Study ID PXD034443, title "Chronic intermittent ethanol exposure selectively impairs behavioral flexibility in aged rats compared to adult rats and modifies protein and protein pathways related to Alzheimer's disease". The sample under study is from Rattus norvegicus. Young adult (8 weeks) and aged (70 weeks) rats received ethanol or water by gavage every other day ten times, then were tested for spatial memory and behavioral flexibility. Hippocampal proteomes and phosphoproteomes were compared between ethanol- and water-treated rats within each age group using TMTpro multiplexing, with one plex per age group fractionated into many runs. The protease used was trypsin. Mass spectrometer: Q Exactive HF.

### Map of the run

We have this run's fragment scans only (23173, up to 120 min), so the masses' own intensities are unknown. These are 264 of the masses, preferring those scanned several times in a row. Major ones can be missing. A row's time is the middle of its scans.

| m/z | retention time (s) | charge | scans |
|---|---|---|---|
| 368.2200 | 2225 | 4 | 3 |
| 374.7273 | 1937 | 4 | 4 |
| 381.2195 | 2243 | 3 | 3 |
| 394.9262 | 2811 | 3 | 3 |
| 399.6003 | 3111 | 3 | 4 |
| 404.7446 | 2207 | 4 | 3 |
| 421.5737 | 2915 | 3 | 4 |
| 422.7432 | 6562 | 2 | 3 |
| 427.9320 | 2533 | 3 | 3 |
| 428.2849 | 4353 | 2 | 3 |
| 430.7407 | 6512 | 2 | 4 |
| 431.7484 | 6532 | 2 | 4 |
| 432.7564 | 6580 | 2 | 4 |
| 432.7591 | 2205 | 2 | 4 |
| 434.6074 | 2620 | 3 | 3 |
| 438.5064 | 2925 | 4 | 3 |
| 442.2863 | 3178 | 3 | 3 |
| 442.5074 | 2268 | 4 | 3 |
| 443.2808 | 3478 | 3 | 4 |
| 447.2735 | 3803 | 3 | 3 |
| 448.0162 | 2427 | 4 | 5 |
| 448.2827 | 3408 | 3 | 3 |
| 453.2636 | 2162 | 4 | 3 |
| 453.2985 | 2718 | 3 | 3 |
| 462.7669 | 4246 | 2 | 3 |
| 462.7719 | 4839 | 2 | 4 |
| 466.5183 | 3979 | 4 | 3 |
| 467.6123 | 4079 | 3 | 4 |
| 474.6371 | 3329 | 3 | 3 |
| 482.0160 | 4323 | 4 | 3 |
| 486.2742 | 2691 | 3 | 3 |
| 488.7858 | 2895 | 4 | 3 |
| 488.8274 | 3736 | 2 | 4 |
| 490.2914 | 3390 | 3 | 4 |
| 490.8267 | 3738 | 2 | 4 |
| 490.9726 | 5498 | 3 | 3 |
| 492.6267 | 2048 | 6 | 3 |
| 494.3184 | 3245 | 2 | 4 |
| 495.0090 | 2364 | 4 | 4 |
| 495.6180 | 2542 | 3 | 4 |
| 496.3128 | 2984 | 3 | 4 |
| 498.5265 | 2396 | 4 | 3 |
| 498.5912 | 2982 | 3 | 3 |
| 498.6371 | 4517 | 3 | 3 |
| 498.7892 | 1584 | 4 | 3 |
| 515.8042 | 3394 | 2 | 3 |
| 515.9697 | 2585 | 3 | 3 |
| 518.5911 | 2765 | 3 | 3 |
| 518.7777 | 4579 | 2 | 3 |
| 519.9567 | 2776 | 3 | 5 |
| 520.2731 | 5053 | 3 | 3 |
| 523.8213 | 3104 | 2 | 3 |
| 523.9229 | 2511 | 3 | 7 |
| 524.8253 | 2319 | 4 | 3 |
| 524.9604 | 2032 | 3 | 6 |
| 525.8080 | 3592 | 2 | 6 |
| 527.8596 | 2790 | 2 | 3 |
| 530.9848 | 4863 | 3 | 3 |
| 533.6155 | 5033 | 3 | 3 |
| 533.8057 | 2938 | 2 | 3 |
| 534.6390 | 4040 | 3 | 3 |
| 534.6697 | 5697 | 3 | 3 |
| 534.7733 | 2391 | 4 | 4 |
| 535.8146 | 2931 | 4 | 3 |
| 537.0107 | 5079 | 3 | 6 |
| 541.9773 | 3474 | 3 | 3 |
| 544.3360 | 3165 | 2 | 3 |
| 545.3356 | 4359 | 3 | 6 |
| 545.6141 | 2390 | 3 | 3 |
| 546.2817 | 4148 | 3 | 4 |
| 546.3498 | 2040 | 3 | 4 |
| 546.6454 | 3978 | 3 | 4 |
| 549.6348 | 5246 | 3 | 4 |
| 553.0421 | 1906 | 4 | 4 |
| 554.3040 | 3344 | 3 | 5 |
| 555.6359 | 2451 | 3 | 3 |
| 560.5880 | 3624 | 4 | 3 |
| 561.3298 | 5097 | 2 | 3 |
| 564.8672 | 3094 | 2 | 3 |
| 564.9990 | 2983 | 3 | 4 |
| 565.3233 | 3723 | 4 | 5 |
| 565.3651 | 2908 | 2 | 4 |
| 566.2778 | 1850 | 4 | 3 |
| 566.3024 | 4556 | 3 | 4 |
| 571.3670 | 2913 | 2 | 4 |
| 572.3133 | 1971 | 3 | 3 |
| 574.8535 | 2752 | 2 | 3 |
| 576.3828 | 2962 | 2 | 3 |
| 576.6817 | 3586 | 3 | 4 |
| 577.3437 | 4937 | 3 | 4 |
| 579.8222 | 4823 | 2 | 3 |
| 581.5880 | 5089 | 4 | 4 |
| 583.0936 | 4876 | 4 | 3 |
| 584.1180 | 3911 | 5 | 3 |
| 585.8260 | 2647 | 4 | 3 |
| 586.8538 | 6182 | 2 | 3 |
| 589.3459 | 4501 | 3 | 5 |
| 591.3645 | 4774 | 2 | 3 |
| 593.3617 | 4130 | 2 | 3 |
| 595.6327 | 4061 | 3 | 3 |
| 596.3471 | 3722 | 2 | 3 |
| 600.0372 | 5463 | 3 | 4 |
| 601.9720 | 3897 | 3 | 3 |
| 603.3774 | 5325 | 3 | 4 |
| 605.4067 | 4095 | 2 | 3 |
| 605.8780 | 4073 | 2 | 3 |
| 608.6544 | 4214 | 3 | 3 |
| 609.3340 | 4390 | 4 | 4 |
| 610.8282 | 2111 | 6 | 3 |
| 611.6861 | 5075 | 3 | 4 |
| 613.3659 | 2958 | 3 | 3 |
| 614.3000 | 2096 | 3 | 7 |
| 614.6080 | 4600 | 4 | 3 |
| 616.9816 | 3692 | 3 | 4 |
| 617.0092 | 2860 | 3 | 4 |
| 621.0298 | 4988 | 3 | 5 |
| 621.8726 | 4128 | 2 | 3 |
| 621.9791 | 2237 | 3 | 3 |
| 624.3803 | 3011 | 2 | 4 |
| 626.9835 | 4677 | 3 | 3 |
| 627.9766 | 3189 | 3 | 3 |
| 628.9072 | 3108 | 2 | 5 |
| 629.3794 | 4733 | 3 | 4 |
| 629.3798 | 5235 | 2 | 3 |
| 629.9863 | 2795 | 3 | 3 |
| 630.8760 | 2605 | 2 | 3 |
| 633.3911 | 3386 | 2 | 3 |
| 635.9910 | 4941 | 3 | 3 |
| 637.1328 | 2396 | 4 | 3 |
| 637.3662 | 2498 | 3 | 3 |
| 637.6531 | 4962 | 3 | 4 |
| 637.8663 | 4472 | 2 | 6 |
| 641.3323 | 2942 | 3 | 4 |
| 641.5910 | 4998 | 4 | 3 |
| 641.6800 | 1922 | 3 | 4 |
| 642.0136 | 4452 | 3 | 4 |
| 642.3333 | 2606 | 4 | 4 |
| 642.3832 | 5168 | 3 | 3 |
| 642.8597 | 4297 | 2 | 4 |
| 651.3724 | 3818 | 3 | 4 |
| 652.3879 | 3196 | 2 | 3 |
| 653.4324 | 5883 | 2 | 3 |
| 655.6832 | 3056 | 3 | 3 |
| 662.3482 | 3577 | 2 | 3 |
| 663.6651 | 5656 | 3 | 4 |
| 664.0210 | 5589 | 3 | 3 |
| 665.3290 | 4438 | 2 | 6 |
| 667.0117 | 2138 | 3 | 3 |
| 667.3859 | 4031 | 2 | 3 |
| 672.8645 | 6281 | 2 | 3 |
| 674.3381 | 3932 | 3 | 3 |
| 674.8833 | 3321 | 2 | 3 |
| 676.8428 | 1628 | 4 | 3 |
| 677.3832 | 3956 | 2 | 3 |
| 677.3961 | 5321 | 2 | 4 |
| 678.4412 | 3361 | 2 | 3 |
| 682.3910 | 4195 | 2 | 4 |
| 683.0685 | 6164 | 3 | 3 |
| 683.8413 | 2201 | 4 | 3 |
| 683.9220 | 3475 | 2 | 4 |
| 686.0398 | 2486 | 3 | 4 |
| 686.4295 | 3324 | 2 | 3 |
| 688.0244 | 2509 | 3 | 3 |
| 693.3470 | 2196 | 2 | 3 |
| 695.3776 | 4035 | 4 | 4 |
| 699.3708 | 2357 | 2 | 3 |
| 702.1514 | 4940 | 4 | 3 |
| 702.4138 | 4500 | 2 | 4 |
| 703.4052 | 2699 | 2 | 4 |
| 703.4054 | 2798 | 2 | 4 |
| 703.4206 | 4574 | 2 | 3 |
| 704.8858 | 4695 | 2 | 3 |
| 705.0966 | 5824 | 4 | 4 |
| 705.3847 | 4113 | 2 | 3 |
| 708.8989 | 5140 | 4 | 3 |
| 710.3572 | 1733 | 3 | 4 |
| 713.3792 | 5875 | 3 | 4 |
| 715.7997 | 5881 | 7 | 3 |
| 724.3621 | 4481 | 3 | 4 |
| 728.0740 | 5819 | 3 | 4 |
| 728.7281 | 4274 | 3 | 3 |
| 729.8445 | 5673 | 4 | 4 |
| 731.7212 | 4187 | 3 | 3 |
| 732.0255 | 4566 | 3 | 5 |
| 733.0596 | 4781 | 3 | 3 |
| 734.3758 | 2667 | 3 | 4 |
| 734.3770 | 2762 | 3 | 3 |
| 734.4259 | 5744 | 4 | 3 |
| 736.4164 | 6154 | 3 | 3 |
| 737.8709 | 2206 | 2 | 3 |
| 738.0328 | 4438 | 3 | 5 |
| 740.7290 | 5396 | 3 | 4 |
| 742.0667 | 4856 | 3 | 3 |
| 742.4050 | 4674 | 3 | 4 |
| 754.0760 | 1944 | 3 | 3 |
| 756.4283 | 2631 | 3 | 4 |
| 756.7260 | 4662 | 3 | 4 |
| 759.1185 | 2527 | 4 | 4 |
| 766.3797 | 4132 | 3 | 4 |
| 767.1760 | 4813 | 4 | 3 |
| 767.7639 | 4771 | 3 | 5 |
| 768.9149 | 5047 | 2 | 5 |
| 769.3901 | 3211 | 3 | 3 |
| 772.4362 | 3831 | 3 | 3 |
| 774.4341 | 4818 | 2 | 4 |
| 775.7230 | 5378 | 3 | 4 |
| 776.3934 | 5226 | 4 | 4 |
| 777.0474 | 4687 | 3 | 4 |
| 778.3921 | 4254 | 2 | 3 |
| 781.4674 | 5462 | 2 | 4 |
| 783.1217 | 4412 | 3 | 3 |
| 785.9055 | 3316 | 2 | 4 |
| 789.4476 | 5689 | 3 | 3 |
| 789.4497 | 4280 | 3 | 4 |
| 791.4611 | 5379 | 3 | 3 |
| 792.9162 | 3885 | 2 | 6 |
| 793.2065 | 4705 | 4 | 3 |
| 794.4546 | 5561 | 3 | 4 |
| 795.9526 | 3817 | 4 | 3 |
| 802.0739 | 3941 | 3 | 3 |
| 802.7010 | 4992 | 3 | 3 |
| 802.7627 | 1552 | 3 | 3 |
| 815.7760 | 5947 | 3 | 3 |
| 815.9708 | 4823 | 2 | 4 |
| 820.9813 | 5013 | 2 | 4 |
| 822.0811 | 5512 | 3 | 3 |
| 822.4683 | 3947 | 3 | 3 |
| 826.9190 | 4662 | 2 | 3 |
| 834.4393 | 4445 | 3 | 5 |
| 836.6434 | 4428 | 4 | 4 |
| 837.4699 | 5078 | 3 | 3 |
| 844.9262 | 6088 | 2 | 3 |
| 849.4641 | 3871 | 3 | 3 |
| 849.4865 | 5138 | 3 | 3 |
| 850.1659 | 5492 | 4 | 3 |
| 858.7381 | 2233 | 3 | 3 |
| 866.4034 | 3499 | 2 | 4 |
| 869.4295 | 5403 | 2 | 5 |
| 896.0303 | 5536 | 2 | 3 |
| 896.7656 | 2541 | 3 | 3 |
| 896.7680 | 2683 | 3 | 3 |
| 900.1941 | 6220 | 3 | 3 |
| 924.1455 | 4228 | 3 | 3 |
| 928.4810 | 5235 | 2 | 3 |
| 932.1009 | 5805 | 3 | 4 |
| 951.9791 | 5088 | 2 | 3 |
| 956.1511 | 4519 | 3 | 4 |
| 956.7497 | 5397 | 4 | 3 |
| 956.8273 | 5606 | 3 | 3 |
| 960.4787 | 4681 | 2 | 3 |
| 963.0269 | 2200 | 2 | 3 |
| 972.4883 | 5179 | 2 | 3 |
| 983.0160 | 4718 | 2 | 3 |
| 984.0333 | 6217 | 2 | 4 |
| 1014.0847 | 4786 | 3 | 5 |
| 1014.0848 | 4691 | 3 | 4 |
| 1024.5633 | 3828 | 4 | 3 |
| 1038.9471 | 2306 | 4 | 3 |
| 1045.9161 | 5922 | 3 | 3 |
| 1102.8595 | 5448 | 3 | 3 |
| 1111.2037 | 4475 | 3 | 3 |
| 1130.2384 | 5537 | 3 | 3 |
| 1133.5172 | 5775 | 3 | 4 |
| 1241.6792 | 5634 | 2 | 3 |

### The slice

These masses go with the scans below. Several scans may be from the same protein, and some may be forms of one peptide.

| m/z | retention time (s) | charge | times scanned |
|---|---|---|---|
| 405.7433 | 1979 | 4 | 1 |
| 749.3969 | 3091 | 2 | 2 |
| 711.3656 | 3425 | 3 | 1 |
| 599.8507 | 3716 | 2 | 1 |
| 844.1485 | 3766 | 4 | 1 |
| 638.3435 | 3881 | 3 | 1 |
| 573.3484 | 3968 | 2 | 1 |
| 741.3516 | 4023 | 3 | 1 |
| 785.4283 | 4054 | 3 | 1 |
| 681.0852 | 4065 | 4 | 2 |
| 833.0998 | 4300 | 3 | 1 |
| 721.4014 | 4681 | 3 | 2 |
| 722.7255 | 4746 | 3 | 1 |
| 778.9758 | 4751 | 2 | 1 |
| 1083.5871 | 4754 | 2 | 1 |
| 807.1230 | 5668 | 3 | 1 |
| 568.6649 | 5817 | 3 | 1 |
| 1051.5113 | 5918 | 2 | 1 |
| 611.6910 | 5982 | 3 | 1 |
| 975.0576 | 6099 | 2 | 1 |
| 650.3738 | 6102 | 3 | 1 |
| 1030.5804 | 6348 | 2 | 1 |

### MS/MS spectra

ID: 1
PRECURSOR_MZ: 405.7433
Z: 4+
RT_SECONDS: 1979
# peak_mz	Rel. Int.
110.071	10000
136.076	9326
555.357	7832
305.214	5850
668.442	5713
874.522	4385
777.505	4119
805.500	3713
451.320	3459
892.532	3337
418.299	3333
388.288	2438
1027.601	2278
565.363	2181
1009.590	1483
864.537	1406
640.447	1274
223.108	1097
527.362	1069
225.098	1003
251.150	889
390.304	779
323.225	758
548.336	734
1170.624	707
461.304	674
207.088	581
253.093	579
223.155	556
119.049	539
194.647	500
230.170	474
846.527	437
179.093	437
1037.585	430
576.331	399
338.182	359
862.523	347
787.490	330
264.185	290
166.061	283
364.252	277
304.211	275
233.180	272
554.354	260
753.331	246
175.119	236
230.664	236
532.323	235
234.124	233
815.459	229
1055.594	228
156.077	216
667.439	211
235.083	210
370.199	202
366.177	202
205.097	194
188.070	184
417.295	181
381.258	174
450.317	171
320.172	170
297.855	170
Putative IDs:
#1 [TMTpro]-LHIHSYNK[TMTpro]	99%
From: Glutamate carboxypeptidase 2 (Folh1, P70627)
Fragment assignments:
m/z 110.071: immonium H
m/z 136.076: immonium Y
m/z 207.088: HS-H2O internal
m/z 223.155: HI-CO internal
m/z 225.098: HS internal
m/z 251.150: HI internal
m/z 305.214: tag ion
m/z 320.172: IHS-H2O internal
m/z 338.182: IHS internal
m/z 390.304: a_1
m/z 418.299: b_1
m/z 451.320: y_1
m/z 527.362: a_2
m/z 548.336: y_2-NH3
m/z 555.357: b_2
m/z 565.363: y_2
m/z 640.447: a_3
m/z 668.442: b_3
m/z 777.505: a_4
m/z 787.490: b_4-H2O
m/z 805.500: b_4
m/z 815.459: y_4
m/z 864.537: a_5
m/z 874.522: b_5-H2O
m/z 892.532: b_5
m/z 1027.601: a_6
m/z 1037.585: b_6-H2O
m/z 1055.594: b_6

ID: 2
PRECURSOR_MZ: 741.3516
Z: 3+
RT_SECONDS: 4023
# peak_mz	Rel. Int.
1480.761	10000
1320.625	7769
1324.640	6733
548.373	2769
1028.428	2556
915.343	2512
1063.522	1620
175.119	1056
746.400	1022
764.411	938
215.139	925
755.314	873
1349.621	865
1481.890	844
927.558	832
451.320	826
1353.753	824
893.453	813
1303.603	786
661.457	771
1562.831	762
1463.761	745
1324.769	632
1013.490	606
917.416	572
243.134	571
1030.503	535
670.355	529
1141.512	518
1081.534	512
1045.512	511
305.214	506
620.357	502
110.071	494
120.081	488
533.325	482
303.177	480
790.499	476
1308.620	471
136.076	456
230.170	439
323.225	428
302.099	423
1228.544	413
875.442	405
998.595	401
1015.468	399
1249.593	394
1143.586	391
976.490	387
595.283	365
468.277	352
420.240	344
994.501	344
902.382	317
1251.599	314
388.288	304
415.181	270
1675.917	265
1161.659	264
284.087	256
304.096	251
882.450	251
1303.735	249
Putative IDs:
#1 [TMTpro]-DLSGSETSIIC[Carbamidomethyl]C[Carbamidomethyl]YEQR	99%
From: Valosin containing protein lysine methyltransferase (Vcpkmt, A0A8I5ZQ50)
Fragment assignments:
m/z 136.076: immonium Y
m/z 175.119: y_1
m/z 303.177: y_2
m/z 305.214: tag ion
m/z 420.240: b_1
m/z 533.325: b_2
m/z 595.283: y_4
m/z 620.357: b_3
m/z 746.400: b_5-H2O
m/z 755.314: y_5
m/z 764.411: b_5
m/z 875.442: b_6-H2O
m/z 893.453: b_6
m/z 915.343: y_6
m/z 976.490: b_7-H2O
m/z 994.501: b_7
m/z 1028.428: y_7
m/z 1063.522: b_8-H2O
m/z 1081.534: b_8
m/z 1141.512: y_8
m/z 1228.544: y_9

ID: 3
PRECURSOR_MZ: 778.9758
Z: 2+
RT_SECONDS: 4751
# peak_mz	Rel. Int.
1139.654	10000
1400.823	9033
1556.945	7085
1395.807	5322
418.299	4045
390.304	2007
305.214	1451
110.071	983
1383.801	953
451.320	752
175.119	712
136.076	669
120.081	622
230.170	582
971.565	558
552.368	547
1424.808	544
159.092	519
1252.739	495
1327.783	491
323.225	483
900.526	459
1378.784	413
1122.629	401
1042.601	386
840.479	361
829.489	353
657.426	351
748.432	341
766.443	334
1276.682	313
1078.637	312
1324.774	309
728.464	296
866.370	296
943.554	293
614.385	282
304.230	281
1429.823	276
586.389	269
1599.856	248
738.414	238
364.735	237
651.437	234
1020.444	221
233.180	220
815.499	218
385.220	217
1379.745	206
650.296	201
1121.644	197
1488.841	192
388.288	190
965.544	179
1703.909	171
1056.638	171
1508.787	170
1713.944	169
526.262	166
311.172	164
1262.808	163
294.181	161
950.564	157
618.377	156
Putative IDs:
#1 [TMTpro]-LPAAASQLVNLR	99%
From: RCG37902 (Lrrc8b, A6K5Q4)
Fragment assignments:
m/z 175.119: y_1
m/z 305.214: tag ion
m/z 311.172: PAAA internal
m/z 385.220: y_3-NH3
m/z 390.304: a_1
m/z 418.299: b_1
m/z 526.262: PAAASQ internal
m/z 586.389: b_3
m/z 657.426: b_4
m/z 728.464: b_5
m/z 815.499: b_6
m/z 829.489: y_7
m/z 900.526: y_8
m/z 943.554: b_7
m/z 971.565: y_9
m/z 1042.601: y_10
m/z 1056.638: b_8
m/z 1121.644: y_11-H2O
m/z 1122.629: y_11-NH3
m/z 1139.654: y_11
m/z 1556.945: prec

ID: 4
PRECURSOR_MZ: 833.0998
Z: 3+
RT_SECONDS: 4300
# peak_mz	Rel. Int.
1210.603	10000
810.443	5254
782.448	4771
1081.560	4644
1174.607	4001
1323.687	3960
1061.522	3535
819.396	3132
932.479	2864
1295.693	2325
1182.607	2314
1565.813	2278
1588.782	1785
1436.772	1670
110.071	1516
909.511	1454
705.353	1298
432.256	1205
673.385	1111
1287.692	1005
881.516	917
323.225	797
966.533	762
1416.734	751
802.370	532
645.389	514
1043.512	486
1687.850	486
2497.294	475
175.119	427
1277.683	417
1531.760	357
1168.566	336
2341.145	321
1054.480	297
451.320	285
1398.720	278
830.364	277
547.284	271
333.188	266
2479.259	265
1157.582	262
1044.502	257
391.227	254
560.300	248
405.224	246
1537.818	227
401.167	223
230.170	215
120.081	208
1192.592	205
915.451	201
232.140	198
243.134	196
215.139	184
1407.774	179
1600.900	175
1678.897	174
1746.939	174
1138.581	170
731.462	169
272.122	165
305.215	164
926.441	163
Putative IDs:
#1 [TMTpro]-Q[Ammonia-loss]GSLHVGDEILEINGTDVTGR	70%
From: 55 kDa erythrocyte membrane protein (Mpp1, Q6F6B2), if the peptide is right
Fragment assignments:
m/z 110.071: immonium H
m/z 175.119: y_1
m/z 215.139: EI-CO internal
m/z 232.140: y_2
m/z 243.134: EI internal
m/z 272.122: VGD internal
m/z 305.215: tag ion
m/z 333.188: y_3
m/z 401.167: VGDE internal
m/z 432.256: y_4
m/z 547.284: y_5
m/z 560.300: b_3
m/z 645.389: a_4
m/z 673.385: b_4
m/z 705.353: y_7
m/z 782.448: a_5
m/z 802.370: y_8-NH3
m/z 810.443: b_5
m/z 819.396: y_8
m/z 881.516: a_6
m/z 909.511: b_6
m/z 915.451: y_9-NH3
m/z 932.479: y_9
m/z 966.533: b_7
m/z 1043.512: y_10-H2O
m/z 1044.502: y_10-NH3
m/z 1061.522: y_10
m/z 1081.560: b_8
m/z 1157.582: y_11-NH3
m/z 1174.607: y_11
m/z 1182.607: a_9
m/z 1192.592: b_9-H2O
m/z 1210.603: b_9
m/z 1287.692: y_12
m/z 1295.693: a_10
m/z 1323.687: b_10
m/z 1398.720: y_13-H2O
m/z 1416.734: y_13
m/z 1436.772: b_11
m/z 1531.760: y_14
m/z 1537.818: a_12
m/z 1565.813: b_12
m/z 1588.782: y_15
m/z 1678.897: b_13
m/z 1687.850: y_16
m/z 2497.294: prec

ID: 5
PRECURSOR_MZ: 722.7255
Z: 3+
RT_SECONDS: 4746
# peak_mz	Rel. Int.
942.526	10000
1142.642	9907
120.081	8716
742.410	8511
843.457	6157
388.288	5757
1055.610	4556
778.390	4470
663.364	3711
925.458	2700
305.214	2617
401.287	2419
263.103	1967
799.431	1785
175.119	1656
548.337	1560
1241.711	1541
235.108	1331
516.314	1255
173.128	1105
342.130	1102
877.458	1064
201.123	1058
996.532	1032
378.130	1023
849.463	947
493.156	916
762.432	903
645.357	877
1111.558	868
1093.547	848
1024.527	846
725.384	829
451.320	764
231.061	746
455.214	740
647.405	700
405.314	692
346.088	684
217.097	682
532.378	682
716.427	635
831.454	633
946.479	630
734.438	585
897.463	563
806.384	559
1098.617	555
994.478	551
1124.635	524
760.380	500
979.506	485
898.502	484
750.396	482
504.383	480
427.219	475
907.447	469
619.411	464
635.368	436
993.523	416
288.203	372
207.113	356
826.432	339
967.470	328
Putative IDs:
#1 FDDDK[TMTpro]VSIVTPEDILR	99%
From: Ubiquitin carboxyl-terminal hydrolase (Usp14, Q5U2N2)
Fragment assignments:
m/z 120.081: immonium F
m/z 173.128: SI-CO internal
m/z 175.119: y_1
m/z 201.123: SI internal
m/z 231.061: DD internal
m/z 235.108: a_2
m/z 263.103: b_2
m/z 288.203: y_2
m/z 305.214: tag ion
m/z 342.130: PED internal
m/z 346.088: DDD internal
m/z 378.130: b_3
m/z 401.287: y_3
m/z 427.219: VTPE internal
m/z 455.214: PEDI internal
m/z 493.156: b_4
m/z 504.383: K[TMTpro]V-CO internal
m/z 516.314: y_4
m/z 532.378: K[TMTpro]V internal
m/z 548.337: DK[TMTpro] internal
m/z 619.411: K[TMTpro]VS internal
m/z 645.357: y_5
m/z 647.405: DK[TMTpro]V internal
m/z 663.364: DDK[TMTpro] internal
m/z 725.384: y_6-NH3
m/z 734.438: DK[TMTpro]VS internal
m/z 742.410: y_6
m/z 762.432: DDK[TMTpro]V internal
m/z 778.390: DDDK[TMTpro] internal
m/z 826.432: y_7-NH3
m/z 843.457: y_7
m/z 897.463: a_5
m/z 907.447: b_5-H2O
m/z 925.458: b_5
m/z 942.526: y_8
m/z 996.532: b_15(2+)
m/z 1024.527: b_6
m/z 1055.610: y_9
m/z 1093.547: b_7-H2O
m/z 1111.558: b_7
m/z 1124.635: y_10-H2O
m/z 1142.642: y_10
m/z 1241.711: y_11

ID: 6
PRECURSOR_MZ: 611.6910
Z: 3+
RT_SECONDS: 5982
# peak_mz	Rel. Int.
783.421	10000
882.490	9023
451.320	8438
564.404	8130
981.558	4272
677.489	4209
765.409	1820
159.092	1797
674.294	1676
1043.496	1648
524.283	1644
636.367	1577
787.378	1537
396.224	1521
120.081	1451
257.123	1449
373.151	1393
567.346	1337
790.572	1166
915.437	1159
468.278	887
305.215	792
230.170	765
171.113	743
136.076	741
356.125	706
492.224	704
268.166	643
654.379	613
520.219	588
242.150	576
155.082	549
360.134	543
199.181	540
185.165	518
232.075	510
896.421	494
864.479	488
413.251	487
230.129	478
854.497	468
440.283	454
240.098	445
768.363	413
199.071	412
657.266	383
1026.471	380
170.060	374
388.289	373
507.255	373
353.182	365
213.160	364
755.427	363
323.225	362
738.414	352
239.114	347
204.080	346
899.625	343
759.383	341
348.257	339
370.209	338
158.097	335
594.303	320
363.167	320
Putative IDs:
#1 WADFPGLQQLLLK[TMTpro]	99%
From: FRY microtubule binding protein (Fry, A0A096MKB4)
Fragment assignments:
m/z 120.081: immonium F
m/z 159.092: immonium W
m/z 230.129: a_2
m/z 268.166: PGL internal
m/z 305.215: tag ion
m/z 370.209: LQQ internal
m/z 373.151: b_3
m/z 396.224: PGLQ internal
m/z 451.320: y_1
m/z 492.224: a_4
m/z 520.219: b_4
m/z 524.283: PGLQQ internal
m/z 564.404: y_2
m/z 674.294: b_6
m/z 677.489: y_3
m/z 759.383: a_7
m/z 787.378: b_7
m/z 790.572: y_4
m/z 915.437: b_8
m/z 1026.471: b_9-NH3
m/z 1043.496: b_9

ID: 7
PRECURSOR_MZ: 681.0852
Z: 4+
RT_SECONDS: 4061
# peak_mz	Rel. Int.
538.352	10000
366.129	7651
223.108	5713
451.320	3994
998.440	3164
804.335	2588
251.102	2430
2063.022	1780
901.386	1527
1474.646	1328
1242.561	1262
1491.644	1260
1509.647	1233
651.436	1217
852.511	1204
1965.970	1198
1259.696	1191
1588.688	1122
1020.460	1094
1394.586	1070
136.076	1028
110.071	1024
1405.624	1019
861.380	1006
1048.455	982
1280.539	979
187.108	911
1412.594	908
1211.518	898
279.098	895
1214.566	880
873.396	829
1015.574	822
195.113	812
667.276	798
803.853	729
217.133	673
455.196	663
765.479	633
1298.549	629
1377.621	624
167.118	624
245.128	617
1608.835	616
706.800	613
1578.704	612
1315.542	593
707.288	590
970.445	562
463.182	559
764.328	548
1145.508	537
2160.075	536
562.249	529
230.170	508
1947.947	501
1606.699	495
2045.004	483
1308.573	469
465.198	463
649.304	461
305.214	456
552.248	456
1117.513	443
Putative IDs:
#1 SYDVPPPPMEPDHPFYSNISK[TMTpro]	99%
From: Phosphoglycerate mutase 1 (Pgam1, P25113)
Fragment assignments:
m/z 110.071: immonium H
m/z 136.076: immonium Y
m/z 167.118: PP-CO internal
m/z 195.113: PP internal
m/z 217.133: PF-CO internal
m/z 223.108: a_2
m/z 245.128: PF internal
m/z 251.102: b_2
m/z 279.098: YD internal
m/z 305.214: tag ion
m/z 366.129: b_3
m/z 451.320: y_1
m/z 455.196: PPME internal
m/z 465.198: b_4
m/z 538.352: y_2
m/z 552.248: PPPME internal
m/z 562.249: b_5
m/z 649.304: PPPPME internal
m/z 651.436: y_3
m/z 667.276: PPMEPD internal
m/z 765.479: y_4
m/z 852.511: y_5
m/z 1015.574: y_6
m/z 1259.696: y_8
m/z 1608.835: y_11
m/z 1947.947: y_14-H2O
m/z 1965.970: y_14
m/z 2045.004: y_15-H2O
m/z 2063.022: y_15
m/z 2160.075: y_16

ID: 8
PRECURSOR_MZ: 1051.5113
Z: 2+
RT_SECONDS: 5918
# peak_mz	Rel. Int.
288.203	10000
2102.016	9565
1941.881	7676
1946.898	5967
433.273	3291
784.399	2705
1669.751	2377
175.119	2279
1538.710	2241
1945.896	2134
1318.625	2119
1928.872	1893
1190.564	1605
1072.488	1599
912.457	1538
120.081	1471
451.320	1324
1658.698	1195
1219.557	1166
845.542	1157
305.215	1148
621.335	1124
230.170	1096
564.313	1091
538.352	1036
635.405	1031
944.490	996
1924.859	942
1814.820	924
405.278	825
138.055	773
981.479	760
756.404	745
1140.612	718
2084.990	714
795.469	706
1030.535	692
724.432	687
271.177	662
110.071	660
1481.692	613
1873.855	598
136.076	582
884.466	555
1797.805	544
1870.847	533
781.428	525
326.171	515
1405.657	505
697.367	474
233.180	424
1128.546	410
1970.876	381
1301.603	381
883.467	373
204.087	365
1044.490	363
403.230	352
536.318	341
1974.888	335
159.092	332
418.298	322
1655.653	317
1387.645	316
Putative IDs:
#1 [TMTpro]-QMGYQC[Carbamidomethyl]FVSFFDLR	99%
From: Eukaryotic translation initiation factor 3 subunit I (Eif3i, B0BNA7)
Fragment assignments:
m/z 120.081: immonium F
m/z 136.076: immonium Y
m/z 175.119: y_1
m/z 271.177: y_2-NH3
m/z 288.203: y_2
m/z 305.215: tag ion
m/z 403.230: y_3
m/z 405.278: a_1
m/z 433.273: b_1
m/z 536.318: a_2
m/z 564.313: b_2
m/z 621.335: b_3
m/z 697.367: y_5
m/z 756.404: a_4
m/z 784.399: b_4
m/z 883.467: y_7
m/z 884.466: a_5
m/z 912.457: b_5
m/z 1030.535: y_8
m/z 1044.490: a_6
m/z 1072.488: b_6
m/z 1190.564: y_9
m/z 1219.557: b_7
m/z 1301.603: b_8-NH3
m/z 1318.625: b_8
m/z 1387.645: b_9-H2O
m/z 1405.657: b_9
m/z 1481.692: y_11
m/z 1538.710: y_12
m/z 1669.751: y_13
m/z 1797.805: b_12-NH3
m/z 1814.820: b_12
m/z 2102.016: prec

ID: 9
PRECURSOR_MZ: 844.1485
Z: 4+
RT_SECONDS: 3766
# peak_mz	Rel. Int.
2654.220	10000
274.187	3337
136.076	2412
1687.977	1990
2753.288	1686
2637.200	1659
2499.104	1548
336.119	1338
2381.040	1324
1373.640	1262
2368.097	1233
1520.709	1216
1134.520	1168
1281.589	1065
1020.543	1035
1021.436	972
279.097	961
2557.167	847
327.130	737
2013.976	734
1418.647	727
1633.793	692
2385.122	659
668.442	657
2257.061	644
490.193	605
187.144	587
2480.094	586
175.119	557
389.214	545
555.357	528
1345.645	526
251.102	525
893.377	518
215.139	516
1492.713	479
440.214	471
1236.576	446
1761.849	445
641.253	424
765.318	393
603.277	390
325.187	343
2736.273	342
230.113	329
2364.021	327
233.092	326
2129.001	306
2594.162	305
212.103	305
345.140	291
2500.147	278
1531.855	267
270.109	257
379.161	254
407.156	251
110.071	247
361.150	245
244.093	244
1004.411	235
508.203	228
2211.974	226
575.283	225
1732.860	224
Putative IDs:
#1 [TMTpro]-YDGATIVPGDQGADYQHFIQQC[Carbamidomethyl]TDDVR	90%
From: Coactosin-like protein (Cotl1, B0BNA5)
Fragment assignments:
m/z 110.071: immonium H
m/z 136.076: immonium Y
m/z 175.119: y_1
m/z 212.103: GAT-H2O internal
m/z 230.113: GAT internal
m/z 244.093: DGA internal
m/z 270.109: PGD internal
m/z 274.187: y_2
m/z 345.140: DGAT internal
m/z 389.214: y_3
m/z 407.156: DYQ internal
m/z 765.318: y_6
m/z 893.377: y_7
m/z 1004.411: y_8-NH3
m/z 1021.436: y_8
m/z 1134.520: y_9
m/z 1281.589: y_10
m/z 1418.647: y_11

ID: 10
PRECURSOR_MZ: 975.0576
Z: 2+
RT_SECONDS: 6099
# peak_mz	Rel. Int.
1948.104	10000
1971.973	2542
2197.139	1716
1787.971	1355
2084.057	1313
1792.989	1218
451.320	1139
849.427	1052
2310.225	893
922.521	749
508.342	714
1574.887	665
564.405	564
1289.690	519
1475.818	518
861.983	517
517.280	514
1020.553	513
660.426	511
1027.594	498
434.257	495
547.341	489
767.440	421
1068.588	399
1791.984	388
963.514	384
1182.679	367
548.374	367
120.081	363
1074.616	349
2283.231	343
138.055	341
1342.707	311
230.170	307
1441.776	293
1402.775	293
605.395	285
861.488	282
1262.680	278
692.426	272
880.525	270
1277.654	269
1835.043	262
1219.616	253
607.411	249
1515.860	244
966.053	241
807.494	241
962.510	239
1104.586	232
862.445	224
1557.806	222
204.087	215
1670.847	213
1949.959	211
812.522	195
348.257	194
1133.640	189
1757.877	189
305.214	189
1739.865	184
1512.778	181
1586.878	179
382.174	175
Putative IDs:
#1 [TMTpro]-EIIFDFLC[Carbamidomethyl]VGK[TMTpro]	99%
From: FRY microtubule binding protein (Fry, A0A096MKB4)
Fragment assignments:
m/z 120.081: immonium F
m/z 305.214: tag ion
m/z 434.257: b_1
m/z 451.320: y_1
m/z 508.342: y_2
m/z 547.341: b_2
m/z 607.411: y_3
m/z 660.426: b_3
m/z 767.440: y_4
m/z 807.494: b_4
m/z 880.525: y_5
m/z 922.521: b_5
m/z 966.053: prec-H2O(2+)
m/z 1027.594: y_6
m/z 1182.679: b_7
m/z 1289.690: y_8
m/z 1342.707: b_8
m/z 1402.775: y_9
m/z 1441.776: b_9
m/z 1515.860: y_10

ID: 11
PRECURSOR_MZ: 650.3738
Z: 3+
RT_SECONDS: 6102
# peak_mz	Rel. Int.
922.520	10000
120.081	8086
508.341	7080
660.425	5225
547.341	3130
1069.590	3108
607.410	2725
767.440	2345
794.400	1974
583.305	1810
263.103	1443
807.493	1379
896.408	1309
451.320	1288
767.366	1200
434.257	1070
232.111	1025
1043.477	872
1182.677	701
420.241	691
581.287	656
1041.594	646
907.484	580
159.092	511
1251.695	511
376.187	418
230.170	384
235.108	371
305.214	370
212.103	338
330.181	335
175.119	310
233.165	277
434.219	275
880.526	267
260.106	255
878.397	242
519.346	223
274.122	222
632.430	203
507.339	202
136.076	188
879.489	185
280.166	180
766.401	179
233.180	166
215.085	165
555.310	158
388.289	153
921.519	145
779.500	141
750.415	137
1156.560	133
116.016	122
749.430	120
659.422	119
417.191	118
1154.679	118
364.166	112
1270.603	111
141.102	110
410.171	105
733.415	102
The same neutral mass as scan 10, at another charge and at about the same time. The peaks in common include that scan's b_4, b_5, b_7, y_1, y_2, y_3, y_4 and y_5.
Putative IDs:
#1 [TMTpro]-EIIFDFLC[Carbamidomethyl]VGK[TMTpro]	99%
From: FRY microtubule binding protein (Fry, A0A096MKB4)
Fragment assignments:
m/z 120.081: immonium F
m/z 232.111: C[Carbamidomethyl]V-CO internal
m/z 235.108: FD-CO internal
m/z 260.106: C[Carbamidomethyl]V internal
m/z 263.103: FD internal
m/z 274.122: LC[Carbamidomethyl] internal
m/z 305.214: tag ion
m/z 376.187: IFD internal
m/z 410.171: FDF internal
m/z 434.257: b_1
m/z 451.320: y_1
m/z 508.341: y_2
m/z 519.346: a_2
m/z 547.341: b_2
m/z 607.410: y_3
m/z 632.430: a_3
m/z 660.425: b_3
m/z 749.430: y_10-H2O(2+)
m/z 750.415: y_4-NH3
m/z 767.440: y_4
m/z 779.500: a_4
m/z 807.493: b_4
m/z 880.526: y_5
m/z 922.520: b_5
m/z 1041.594: a_6
m/z 1069.590: b_6
m/z 1154.679: a_7
m/z 1182.677: b_7

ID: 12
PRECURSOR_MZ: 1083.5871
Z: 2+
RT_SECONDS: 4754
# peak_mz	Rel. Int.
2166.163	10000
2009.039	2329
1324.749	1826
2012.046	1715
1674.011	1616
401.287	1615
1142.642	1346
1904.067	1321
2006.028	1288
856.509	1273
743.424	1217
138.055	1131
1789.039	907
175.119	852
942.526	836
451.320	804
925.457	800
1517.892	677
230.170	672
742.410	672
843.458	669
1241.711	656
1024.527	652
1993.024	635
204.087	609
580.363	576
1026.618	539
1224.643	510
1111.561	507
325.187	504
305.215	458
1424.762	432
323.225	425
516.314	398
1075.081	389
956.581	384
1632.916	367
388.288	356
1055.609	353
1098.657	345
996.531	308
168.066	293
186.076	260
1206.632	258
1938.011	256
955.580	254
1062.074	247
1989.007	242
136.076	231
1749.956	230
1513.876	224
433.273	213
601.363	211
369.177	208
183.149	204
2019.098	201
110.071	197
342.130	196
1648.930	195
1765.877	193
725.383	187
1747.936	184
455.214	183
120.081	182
The same neutral mass as scan 5, in a different charge state and at about the same time. Shared peaks include scan 5's y_3, y_4, y_6, y_7, y_8, y_9, y_10 and y_11.
Putative IDs:
#1 FDDDK[TMTpro]VSIVTPEDILR	99%
From: Ubiquitin carboxyl-terminal hydrolase (Usp14, Q5U2N2)
Fragment assignments:
m/z 120.081: immonium F
m/z 175.119: y_1
m/z 305.215: tag ion
m/z 342.130: PED internal
m/z 401.287: y_3
m/z 455.214: PEDI internal
m/z 516.314: y_4
m/z 725.383: y_6-NH3
m/z 742.410: y_6
m/z 843.458: y_7
m/z 925.457: b_5
m/z 942.526: y_8
m/z 996.531: b_15(2+)
m/z 1024.527: b_6
m/z 1055.609: y_9
m/z 1075.081: prec-NH3(2+)
m/z 1111.561: b_7
m/z 1142.642: y_10
m/z 1206.632: b_8-H2O
m/z 1224.643: b_8
m/z 1241.711: y_11
m/z 1424.762: b_10
m/z 1674.011: y_12
m/z 1765.877: b_13
m/z 1789.039: y_13
m/z 1904.067: y_14
m/z 2019.098: y_15
m/z 2166.163: prec

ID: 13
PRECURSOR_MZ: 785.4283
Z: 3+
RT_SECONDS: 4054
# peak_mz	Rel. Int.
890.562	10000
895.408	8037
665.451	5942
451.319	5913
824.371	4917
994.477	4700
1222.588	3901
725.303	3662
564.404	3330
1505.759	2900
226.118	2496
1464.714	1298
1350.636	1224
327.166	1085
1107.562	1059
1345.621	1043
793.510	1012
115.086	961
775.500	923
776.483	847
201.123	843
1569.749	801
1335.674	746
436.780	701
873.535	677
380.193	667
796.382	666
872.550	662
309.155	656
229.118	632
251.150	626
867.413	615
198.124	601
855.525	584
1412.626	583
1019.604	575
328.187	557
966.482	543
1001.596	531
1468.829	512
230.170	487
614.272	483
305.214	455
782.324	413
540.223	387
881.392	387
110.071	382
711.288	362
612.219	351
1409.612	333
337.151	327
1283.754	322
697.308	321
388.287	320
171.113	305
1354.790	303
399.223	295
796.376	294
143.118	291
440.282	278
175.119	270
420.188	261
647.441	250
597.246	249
Putative IDs:
#1 IHEC[Carbamidomethyl]GQVAVLDIEPQTLK[TMTpro]	99%
From: 55 kDa erythrocyte membrane protein (Mpp1, Q6F6B2)
Fragment assignments:
m/z 110.071: immonium H
m/z 143.118: VA-CO internal
m/z 171.113: VA internal
m/z 198.124: PQ-CO internal
m/z 201.123: LD-CO internal
m/z 226.118: PQ internal
m/z 229.118: LD internal
m/z 251.150: b_2
m/z 305.214: tag ion
m/z 309.155: PQT-H2O internal
m/z 327.166: PQT internal
m/z 328.187: VLD internal
m/z 380.193: b_3
m/z 399.223: AVLD internal
m/z 436.780: y_5-H2O(2+)
m/z 451.319: y_1
m/z 540.223: b_4
m/z 564.404: y_2
m/z 597.246: b_5
m/z 647.441: y_3-H2O
m/z 665.451: y_3
m/z 697.308: a_6
m/z 725.303: b_6
m/z 775.500: y_4-H2O
m/z 776.483: y_4-NH3
m/z 793.510: y_4
m/z 796.376: a_7
m/z 824.371: b_7
m/z 867.413: a_8
m/z 872.550: y_5-H2O
m/z 873.535: y_5-NH3
m/z 890.562: y_5
m/z 895.408: b_8
m/z 966.482: a_9
m/z 994.477: b_9
m/z 1001.596: y_6-H2O
m/z 1019.604: y_6
m/z 1107.562: b_10
m/z 1222.588: b_11
m/z 1335.674: b_12
m/z 1464.714: b_13

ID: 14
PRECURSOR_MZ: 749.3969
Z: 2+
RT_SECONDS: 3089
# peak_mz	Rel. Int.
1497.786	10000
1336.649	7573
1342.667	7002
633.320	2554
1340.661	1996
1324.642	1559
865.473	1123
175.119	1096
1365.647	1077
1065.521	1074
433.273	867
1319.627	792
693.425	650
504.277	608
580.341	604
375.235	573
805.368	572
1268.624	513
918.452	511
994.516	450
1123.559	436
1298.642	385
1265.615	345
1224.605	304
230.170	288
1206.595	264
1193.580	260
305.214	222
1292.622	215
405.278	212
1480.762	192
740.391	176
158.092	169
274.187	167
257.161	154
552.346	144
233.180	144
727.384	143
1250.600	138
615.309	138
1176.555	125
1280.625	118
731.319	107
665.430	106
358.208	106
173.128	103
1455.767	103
Putative IDs:
#1 [TMTpro]-QFLGDEETVR	99%
From: Phosphoglycerate mutase 1 (Pgam1, P25113)
Fragment assignments:
m/z 158.092: y_1-NH3
m/z 175.119: y_1
m/z 257.161: y_2-NH3
m/z 274.187: y_2
m/z 305.214: tag ion
m/z 358.208: y_3-NH3
m/z 375.235: y_3
m/z 405.278: a_1
m/z 433.273: b_1
m/z 504.277: y_4
m/z 552.346: a_2
m/z 580.341: b_2
m/z 615.309: y_5-H2O
m/z 633.320: y_5
m/z 665.430: a_3
m/z 693.425: b_3
m/z 731.319: y_6-NH3
m/z 740.391: prec-H2O(2+)
m/z 805.368: y_7
m/z 865.473: b_5
m/z 918.452: y_8
m/z 994.516: b_6
m/z 1065.521: y_9
m/z 1123.559: b_7
m/z 1206.595: b_8-H2O
m/z 1224.605: b_8
m/z 1497.786: prec

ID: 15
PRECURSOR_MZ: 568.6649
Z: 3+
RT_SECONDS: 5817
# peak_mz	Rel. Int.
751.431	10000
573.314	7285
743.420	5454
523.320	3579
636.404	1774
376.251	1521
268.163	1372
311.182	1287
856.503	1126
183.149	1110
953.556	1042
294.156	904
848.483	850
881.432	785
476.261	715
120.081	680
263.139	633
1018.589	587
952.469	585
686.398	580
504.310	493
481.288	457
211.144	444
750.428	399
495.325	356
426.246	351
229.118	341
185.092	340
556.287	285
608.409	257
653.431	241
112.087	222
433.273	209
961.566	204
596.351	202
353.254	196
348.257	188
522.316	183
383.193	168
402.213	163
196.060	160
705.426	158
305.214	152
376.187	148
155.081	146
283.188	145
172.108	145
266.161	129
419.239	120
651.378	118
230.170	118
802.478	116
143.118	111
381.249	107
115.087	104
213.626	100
Putative IDs:
#1 [TMTpro]-AFIDPLGLPGRPF	99%
From: Glutamate carboxypeptidase 2 (Folh1, P70627)
Fragment assignments:
m/z 112.087: immonium R-NH3
m/z 120.081: immonium F
m/z 155.081: PG internal
m/z 183.149: PL-CO internal
m/z 211.144: PL internal
m/z 229.118: ID internal
m/z 263.139: y_2
m/z 268.163: PLG internal
m/z 305.214: tag ion
m/z 311.182: PGR internal
m/z 348.257: a_1
m/z 376.187: FID internal
m/z 376.251: b_1
m/z 381.249: PLGL internal
m/z 383.193: DPLG internal
m/z 402.213: y_3-NH3
m/z 419.239: y_3
m/z 476.261: y_4
m/z 495.325: a_2
m/z 523.320: b_2
m/z 556.287: y_5-NH3
m/z 573.314: y_5
m/z 608.409: a_3
m/z 636.404: b_3
m/z 686.398: y_6
m/z 743.420: y_7
m/z 751.431: b_4
m/z 848.483: b_5
m/z 856.503: y_8
m/z 953.556: y_9
m/z 961.566: b_6
m/z 1018.589: b_7

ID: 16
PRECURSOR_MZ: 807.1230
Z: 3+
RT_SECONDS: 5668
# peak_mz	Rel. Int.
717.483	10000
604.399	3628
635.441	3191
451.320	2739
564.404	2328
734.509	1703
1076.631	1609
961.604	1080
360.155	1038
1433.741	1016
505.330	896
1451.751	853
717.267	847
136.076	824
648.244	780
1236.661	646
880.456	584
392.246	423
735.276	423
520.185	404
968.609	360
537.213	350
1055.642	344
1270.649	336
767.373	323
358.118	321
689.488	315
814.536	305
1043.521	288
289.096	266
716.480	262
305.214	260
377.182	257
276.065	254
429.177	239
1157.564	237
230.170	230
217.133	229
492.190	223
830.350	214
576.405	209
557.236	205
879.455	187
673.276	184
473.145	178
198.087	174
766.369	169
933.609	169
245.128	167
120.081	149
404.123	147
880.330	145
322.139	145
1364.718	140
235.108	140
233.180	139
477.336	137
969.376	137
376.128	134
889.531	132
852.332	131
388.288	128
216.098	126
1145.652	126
Putative IDs:
#1 [TMTpro]-SIVLPFDC[Carbamidomethyl]QSYAVALK[TMTpro]	99%
From: Glutamate carboxypeptidase 2 (Folh1, P70627)
Fragment assignments:
m/z 120.081: immonium F
m/z 136.076: immonium Y
m/z 198.087: QS-H2O internal
m/z 216.098: QS internal
m/z 217.133: PF-CO internal
m/z 235.108: YA internal
m/z 245.128: PF internal
m/z 276.065: DC[Carbamidomethyl] internal
m/z 289.096: C[Carbamidomethyl]Q internal
m/z 305.214: tag ion
m/z 322.139: SYA internal
m/z 358.118: C[Carbamidomethyl]QS-H2O internal
m/z 360.155: PFD internal
m/z 376.128: C[Carbamidomethyl]QS internal
m/z 392.246: b_1
m/z 404.123: DC[Carbamidomethyl]Q internal
m/z 451.320: y_1
m/z 477.336: a_2
m/z 505.330: b_2
m/z 520.185: PFDC[Carbamidomethyl] internal
m/z 564.404: y_2
m/z 576.405: a_3
m/z 604.399: b_3
m/z 635.441: y_3
m/z 648.244: PFDC[Carbamidomethyl]Q internal
m/z 689.488: a_4
m/z 717.483: b_4
m/z 734.509: y_4
m/z 735.276: PFDC[Carbamidomethyl]QS internal
m/z 814.536: b_5
m/z 933.609: a_6
m/z 961.604: b_6
m/z 968.609: y_6
m/z 1055.642: y_7
m/z 1076.631: b_7
m/z 1236.661: b_8
m/z 1364.718: b_9
m/z 1433.741: b_10-H2O
m/z 1451.751: b_10

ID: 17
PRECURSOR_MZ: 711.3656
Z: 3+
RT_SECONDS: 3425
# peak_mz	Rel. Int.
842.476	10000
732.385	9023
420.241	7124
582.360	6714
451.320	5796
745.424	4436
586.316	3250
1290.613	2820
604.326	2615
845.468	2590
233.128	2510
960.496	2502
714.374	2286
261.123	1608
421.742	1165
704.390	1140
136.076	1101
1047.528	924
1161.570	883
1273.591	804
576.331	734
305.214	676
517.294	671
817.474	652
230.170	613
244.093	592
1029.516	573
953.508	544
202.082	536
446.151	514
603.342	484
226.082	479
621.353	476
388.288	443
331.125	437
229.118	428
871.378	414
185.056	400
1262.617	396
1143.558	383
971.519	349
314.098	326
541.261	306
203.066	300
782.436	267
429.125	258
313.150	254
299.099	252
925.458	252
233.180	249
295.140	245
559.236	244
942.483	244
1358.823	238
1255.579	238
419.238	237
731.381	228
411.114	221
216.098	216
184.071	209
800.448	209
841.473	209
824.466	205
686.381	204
Putative IDs:
#1 [TMTpro]-DPSQIDSNEPYMK[TMTpro]	99%
From: Eukaryotic translation initiation factor 3 subunit I (Eif3i, B0BNA7)
Fragment assignments:
m/z 136.076: immonium Y
m/z 184.071: SN-H2O internal
m/z 185.056: DS-H2O internal
m/z 202.082: SN internal
m/z 203.066: DS internal
m/z 216.098: SQ internal
m/z 226.082: NE-H2O internal
m/z 229.118: ID internal
m/z 233.128: PY-CO internal
m/z 244.093: NE internal
m/z 261.123: PY internal
m/z 295.140: PSQ-H2O internal
m/z 305.214: tag ion
m/z 313.150: PSQ internal
m/z 331.125: SNE internal
m/z 420.241: b_1
m/z 421.742: y_4(2+)
m/z 446.151: DSNE internal
m/z 451.320: y_1
m/z 517.294: b_2
m/z 541.261: PSQID internal
m/z 576.331: a_3
m/z 582.360: y_2
m/z 586.316: b_3-H2O
m/z 604.326: b_3
m/z 704.390: a_4
m/z 714.374: b_4-H2O
m/z 732.385: b_4
m/z 745.424: y_3
m/z 817.474: a_5
m/z 824.466: y_4-H2O
m/z 842.476: y_4
m/z 845.468: b_5
m/z 942.483: b_6-H2O
m/z 953.508: y_5-H2O
m/z 960.496: b_6
m/z 971.519: y_5
m/z 1029.516: b_7-H2O
m/z 1047.528: b_7
m/z 1143.558: b_8-H2O
m/z 1161.570: b_8
m/z 1262.617: a_9
m/z 1273.591: b_9-NH3
m/z 1290.613: b_9

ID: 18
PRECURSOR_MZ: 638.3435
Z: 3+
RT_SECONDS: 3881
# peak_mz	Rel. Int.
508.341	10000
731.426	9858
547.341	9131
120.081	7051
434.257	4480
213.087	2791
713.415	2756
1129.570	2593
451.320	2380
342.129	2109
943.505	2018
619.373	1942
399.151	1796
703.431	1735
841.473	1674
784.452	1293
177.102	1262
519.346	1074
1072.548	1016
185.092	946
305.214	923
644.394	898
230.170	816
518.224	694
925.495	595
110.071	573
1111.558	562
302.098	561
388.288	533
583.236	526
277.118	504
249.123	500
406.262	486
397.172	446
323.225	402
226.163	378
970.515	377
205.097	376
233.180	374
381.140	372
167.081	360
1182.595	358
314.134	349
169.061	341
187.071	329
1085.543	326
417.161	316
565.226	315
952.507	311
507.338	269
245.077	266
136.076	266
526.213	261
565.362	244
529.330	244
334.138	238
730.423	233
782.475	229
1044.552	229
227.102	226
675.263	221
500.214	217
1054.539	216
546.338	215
Putative IDs:
#1 [TMTpro]-ELPSPDEGFEGK[TMTpro]	99%
From: Glutamate carboxypeptidase 2 (Folh1, P70627)
Fragment assignments:
m/z 120.081: immonium F
m/z 167.081: PS-H2O internal
m/z 169.061: EG-H2O internal
m/z 177.102: GF-CO internal
m/z 185.092: PS internal
m/z 187.071: EG internal
m/z 205.097: GF internal
m/z 213.087: PD internal
m/z 226.163: y_1(2+)
m/z 245.077: DE internal
m/z 249.123: FE-CO internal
m/z 277.118: FE internal
m/z 302.098: DEG internal
m/z 305.214: tag ion
m/z 334.138: EGF internal
m/z 342.129: PDE internal
m/z 397.172: PSPD internal
m/z 399.151: PDEG internal
m/z 406.262: a_1
m/z 434.257: b_1
m/z 451.320: y_1
m/z 508.341: y_2
m/z 519.346: a_2
m/z 526.213: PSPDE internal
m/z 529.330: b_2-H2O
m/z 547.341: b_2
m/z 583.236: PSPDEG internal
m/z 619.373: y_3-H2O
m/z 644.394: b_3
m/z 675.263: PDEGFE internal
m/z 703.431: a_4
m/z 713.415: b_4-H2O
m/z 731.426: b_4
m/z 784.452: y_4
m/z 841.473: y_5
m/z 925.495: b_6-H2O
m/z 943.505: b_6
m/z 952.507: y_6-H2O
m/z 970.515: y_6
m/z 1044.552: a_7
m/z 1054.539: b_7-H2O
m/z 1072.548: b_7
m/z 1085.543: y_7
m/z 1111.558: b_8-H2O
m/z 1129.570: b_8
m/z 1182.595: y_8

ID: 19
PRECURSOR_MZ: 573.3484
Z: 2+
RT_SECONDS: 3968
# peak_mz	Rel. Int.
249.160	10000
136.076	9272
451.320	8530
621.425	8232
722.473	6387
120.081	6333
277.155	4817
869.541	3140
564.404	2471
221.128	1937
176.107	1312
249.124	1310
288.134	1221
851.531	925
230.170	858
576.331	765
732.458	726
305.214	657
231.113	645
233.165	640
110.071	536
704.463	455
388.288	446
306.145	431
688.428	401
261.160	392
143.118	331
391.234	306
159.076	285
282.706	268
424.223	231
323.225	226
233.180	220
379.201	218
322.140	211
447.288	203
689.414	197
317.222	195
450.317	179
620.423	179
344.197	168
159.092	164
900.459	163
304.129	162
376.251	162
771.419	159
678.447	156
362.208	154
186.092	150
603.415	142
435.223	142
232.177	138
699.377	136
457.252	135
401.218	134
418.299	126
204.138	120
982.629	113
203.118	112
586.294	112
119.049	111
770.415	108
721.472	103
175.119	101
Putative IDs:
#1 YLFTGLK[TMTpro]	99%
From: Ubiquitin carboxyl-terminal hydrolase (Usp14, Q5U2N2)
Fragment assignments:
m/z 120.081: immonium F
m/z 136.076: immonium Y
m/z 159.076: TG internal
m/z 221.128: FT-CO internal
m/z 231.113: FT-H2O internal
m/z 233.165: LF-CO internal
m/z 249.124: FT internal
m/z 249.160: a_2
m/z 261.160: LF internal
m/z 277.155: b_2
m/z 288.134: FTG-H2O internal
m/z 305.214: tag ion
m/z 306.145: FTG internal
m/z 344.197: LFT-H2O internal
m/z 362.208: LFT internal
m/z 424.223: b_3
m/z 451.320: y_1
m/z 564.404: y_2
m/z 603.415: y_3-H2O
m/z 621.425: y_3
m/z 704.463: y_4-H2O
m/z 722.473: y_4
m/z 851.531: y_5-H2O
m/z 869.541: y_5
m/z 982.629: y_6

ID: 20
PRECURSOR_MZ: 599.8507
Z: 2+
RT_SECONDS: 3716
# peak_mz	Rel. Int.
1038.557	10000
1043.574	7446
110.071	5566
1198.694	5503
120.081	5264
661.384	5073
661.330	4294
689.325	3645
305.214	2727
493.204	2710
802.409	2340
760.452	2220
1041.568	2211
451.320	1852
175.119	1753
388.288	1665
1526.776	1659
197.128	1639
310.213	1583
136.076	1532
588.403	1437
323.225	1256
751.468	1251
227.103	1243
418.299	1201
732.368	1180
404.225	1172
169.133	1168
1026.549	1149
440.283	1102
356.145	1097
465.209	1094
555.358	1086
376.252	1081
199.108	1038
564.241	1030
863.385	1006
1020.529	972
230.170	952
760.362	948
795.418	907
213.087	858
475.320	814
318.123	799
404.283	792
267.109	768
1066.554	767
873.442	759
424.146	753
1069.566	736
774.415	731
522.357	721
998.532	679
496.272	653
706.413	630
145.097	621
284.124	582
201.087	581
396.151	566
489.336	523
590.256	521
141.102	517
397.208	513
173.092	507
Putative IDs:
#1 [TMTpro]-VAIYLC[Carbamidomethyl]R	90%
From: FRY microtubule binding protein (Fry, A0A096MKB4)
Fragment assignments:
m/z 136.076: immonium Y
m/z 175.119: y_1
m/z 305.214: tag ion
m/z 318.123: y_2-NH3
m/z 404.283: b_1
m/z 475.320: b_2
m/z 588.403: b_3
m/z 751.468: b_4
m/z 795.418: y_6
m/z 1198.694: prec

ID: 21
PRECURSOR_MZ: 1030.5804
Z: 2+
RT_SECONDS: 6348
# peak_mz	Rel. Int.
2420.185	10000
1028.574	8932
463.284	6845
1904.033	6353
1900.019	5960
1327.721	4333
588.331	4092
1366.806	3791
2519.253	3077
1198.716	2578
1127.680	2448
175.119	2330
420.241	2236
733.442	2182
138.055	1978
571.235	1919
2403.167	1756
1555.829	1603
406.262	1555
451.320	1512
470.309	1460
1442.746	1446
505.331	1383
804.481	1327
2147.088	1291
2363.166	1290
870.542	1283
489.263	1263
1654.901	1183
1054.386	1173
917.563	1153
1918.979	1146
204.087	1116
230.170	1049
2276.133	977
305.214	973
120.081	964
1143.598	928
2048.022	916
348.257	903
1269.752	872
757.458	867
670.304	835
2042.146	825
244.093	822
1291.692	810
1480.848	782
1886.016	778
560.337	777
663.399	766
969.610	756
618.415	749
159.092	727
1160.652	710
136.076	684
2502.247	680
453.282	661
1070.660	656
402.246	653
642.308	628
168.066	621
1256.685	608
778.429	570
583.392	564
Putative IDs:
#1 [TMTpro]-TVLDAIDQMWLPVVR	99%
From: Phosphoglycerate mutase 1 (Pgam1, P25113)
Fragment assignments:
m/z 159.092: immonium W
m/z 175.119: y_1
m/z 305.214: tag ion
m/z 406.262: b_1
m/z 453.282: y_4-NH3
m/z 470.309: y_4
m/z 505.331: b_2
m/z 583.392: y_5
m/z 618.415: b_3
m/z 733.442: b_4
m/z 804.481: b_5
m/z 917.563: b_6
m/z 1028.574: y_8
m/z 1143.598: y_9
m/z 1160.652: b_8
m/z 1256.685: y_10
m/z 1291.692: b_9
m/z 1327.721: y_11
m/z 1442.746: y_12
m/z 1555.829: y_13
m/z 1654.901: y_14

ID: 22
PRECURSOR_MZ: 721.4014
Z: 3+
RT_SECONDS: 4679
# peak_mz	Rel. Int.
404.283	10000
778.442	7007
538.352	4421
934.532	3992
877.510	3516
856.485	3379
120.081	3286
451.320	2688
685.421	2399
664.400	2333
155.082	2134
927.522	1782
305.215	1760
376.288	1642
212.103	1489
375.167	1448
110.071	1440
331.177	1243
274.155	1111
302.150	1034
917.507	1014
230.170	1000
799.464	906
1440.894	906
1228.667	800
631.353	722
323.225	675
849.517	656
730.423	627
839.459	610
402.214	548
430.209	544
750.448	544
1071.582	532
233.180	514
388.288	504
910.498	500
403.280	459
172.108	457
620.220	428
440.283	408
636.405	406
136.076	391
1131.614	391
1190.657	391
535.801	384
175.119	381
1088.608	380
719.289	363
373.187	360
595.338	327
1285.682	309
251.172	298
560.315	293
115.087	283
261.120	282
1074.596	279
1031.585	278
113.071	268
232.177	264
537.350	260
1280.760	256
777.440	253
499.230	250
Putative IDs:
#1 [TMTpro]-VPYNVGPGFAGNFSK[TMTpro]	99%
From: Glutamate carboxypeptidase 2 (Folh1, P70627)
Fragment assignments:
m/z 120.081: immonium F
m/z 136.076: immonium Y
m/z 155.082: GP internal
m/z 212.103: GPG internal
m/z 302.150: PGF internal
m/z 305.215: tag ion
m/z 373.187: PGFA internal
m/z 375.167: PYN internal
m/z 376.288: a_1
m/z 404.283: b_1
m/z 430.209: PGFAG internal
m/z 451.320: y_1
m/z 538.352: y_2
m/z 636.405: a_3
m/z 664.400: b_3
m/z 685.421: y_3
m/z 750.448: a_4
m/z 778.442: b_4
m/z 799.464: y_4
m/z 839.459: y_5-NH3
m/z 849.517: a_5
m/z 856.485: y_5
m/z 877.510: b_5
m/z 910.498: y_6-NH3
m/z 917.507: b_6-NH3
m/z 927.522: y_6
m/z 934.532: b_6
m/z 1031.585: b_7
m/z 1071.582: b_8-NH3
m/z 1074.596: y_7
m/z 1088.608: b_8
m/z 1131.614: y_8
m/z 1228.667: y_9
m/z 1285.682: y_10

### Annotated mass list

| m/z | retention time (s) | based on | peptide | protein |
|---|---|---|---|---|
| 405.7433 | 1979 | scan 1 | [TMTpro]-LHIHSYNK[TMTpro] | Folh1 |
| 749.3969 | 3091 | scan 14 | [TMTpro]-QFLGDEETVR | Pgam1 |
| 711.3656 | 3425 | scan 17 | [TMTpro]-DPSQIDSNEPYMK[TMTpro] | Eif3i |
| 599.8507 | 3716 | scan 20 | [TMTpro]-VAIYLC[Carbamidomethyl]R | Fry |
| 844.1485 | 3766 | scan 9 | [TMTpro]-YDGATIVPGDQGADYQHFIQQC[Carbamidomethyl]TDDVR | Cotl1 |
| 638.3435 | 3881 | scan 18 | [TMTpro]-ELPSPDEGFEGK[TMTpro] | Folh1 |
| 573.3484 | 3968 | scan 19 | YLFTGLK[TMTpro] | Usp14 |
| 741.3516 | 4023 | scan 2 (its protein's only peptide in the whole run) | [TMTpro]-DLSGSETSIIC[Carbamidomethyl]C[Carbamidomethyl]YEQR | Vcpkmt (rests on one peptide) |
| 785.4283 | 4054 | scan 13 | IHEC[Carbamidomethyl]GQVAVLDIEPQTLK[TMTpro] | Mpp1 |
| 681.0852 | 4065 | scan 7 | SYDVPPPPMEPDHPFYSNISK[TMTpro] | Pgam1 |
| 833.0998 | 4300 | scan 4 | [TMTpro]-Q[Ammonia-loss]GSLHVGDEILEINGTDVTGR (uncertain) | Mpp1, if the peptide is right |
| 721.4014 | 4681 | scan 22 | [TMTpro]-VPYNVGPGFAGNFSK[TMTpro] | Folh1 |
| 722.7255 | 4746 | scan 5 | FDDDK[TMTpro]VSIVTPEDILR | Usp14 |
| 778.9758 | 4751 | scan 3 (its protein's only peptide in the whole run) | [TMTpro]-LPAAASQLVNLR | Lrrc8b (rests on one peptide) |
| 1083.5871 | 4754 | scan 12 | FDDDK[TMTpro]VSIVTPEDILR | Usp14 |
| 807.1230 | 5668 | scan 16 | [TMTpro]-SIVLPFDC[Carbamidomethyl]QSYAVALK[TMTpro] | Folh1 |
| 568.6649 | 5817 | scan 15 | [TMTpro]-AFIDPLGLPGRPF | Folh1 |
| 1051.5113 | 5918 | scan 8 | [TMTpro]-QMGYQC[Carbamidomethyl]FVSFFDLR | Eif3i |
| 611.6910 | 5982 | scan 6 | WADFPGLQQLLLK[TMTpro] | Fry |
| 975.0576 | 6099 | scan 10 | [TMTpro]-EIIFDFLC[Carbamidomethyl]VGK[TMTpro] | Fry |
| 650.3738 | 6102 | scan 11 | [TMTpro]-EIIFDFLC[Carbamidomethyl]VGK[TMTpro] | Fry |
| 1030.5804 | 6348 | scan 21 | [TMTpro]-TVLDAIDQMWLPVVR | Pgam1 |

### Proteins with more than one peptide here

- Scans 1, 15, 16, 18 and 22: 5 peptides of Glutamate carboxypeptidase 2 (Folh1, P70627). These scans cover residues 327-341, 346-353, 482-493, 592-607 and 676-688 of its 752 residues.
- Scans 5, 12 and 19: 2 peptides of Ubiquitin carboxyl-terminal hydrolase (Usp14, Q5U2N2). These scans cover residues 285-291 and 449-464 of its 493 residues.
- Scans 6, 10, 11 and 20: 3 peptides of FRY microtubule binding protein (Fry, A0A096MKB4). These scans cover residues 518-528, 1522-1528 and 2138-2150 of its 3056 residues.
- Scans 7, 14 and 21: 3 peptides of Phosphoglycerate mutase 1 (Pgam1, P25113). These scans cover residues 69-83, 118-138 and 231-240 of its 254 residues.
- Scans 8 and 17: 2 peptides of Eukaryotic translation initiation factor 3 subunit I (Eif3i, B0BNA7). These scans cover residues 115-141 of its 325 residues.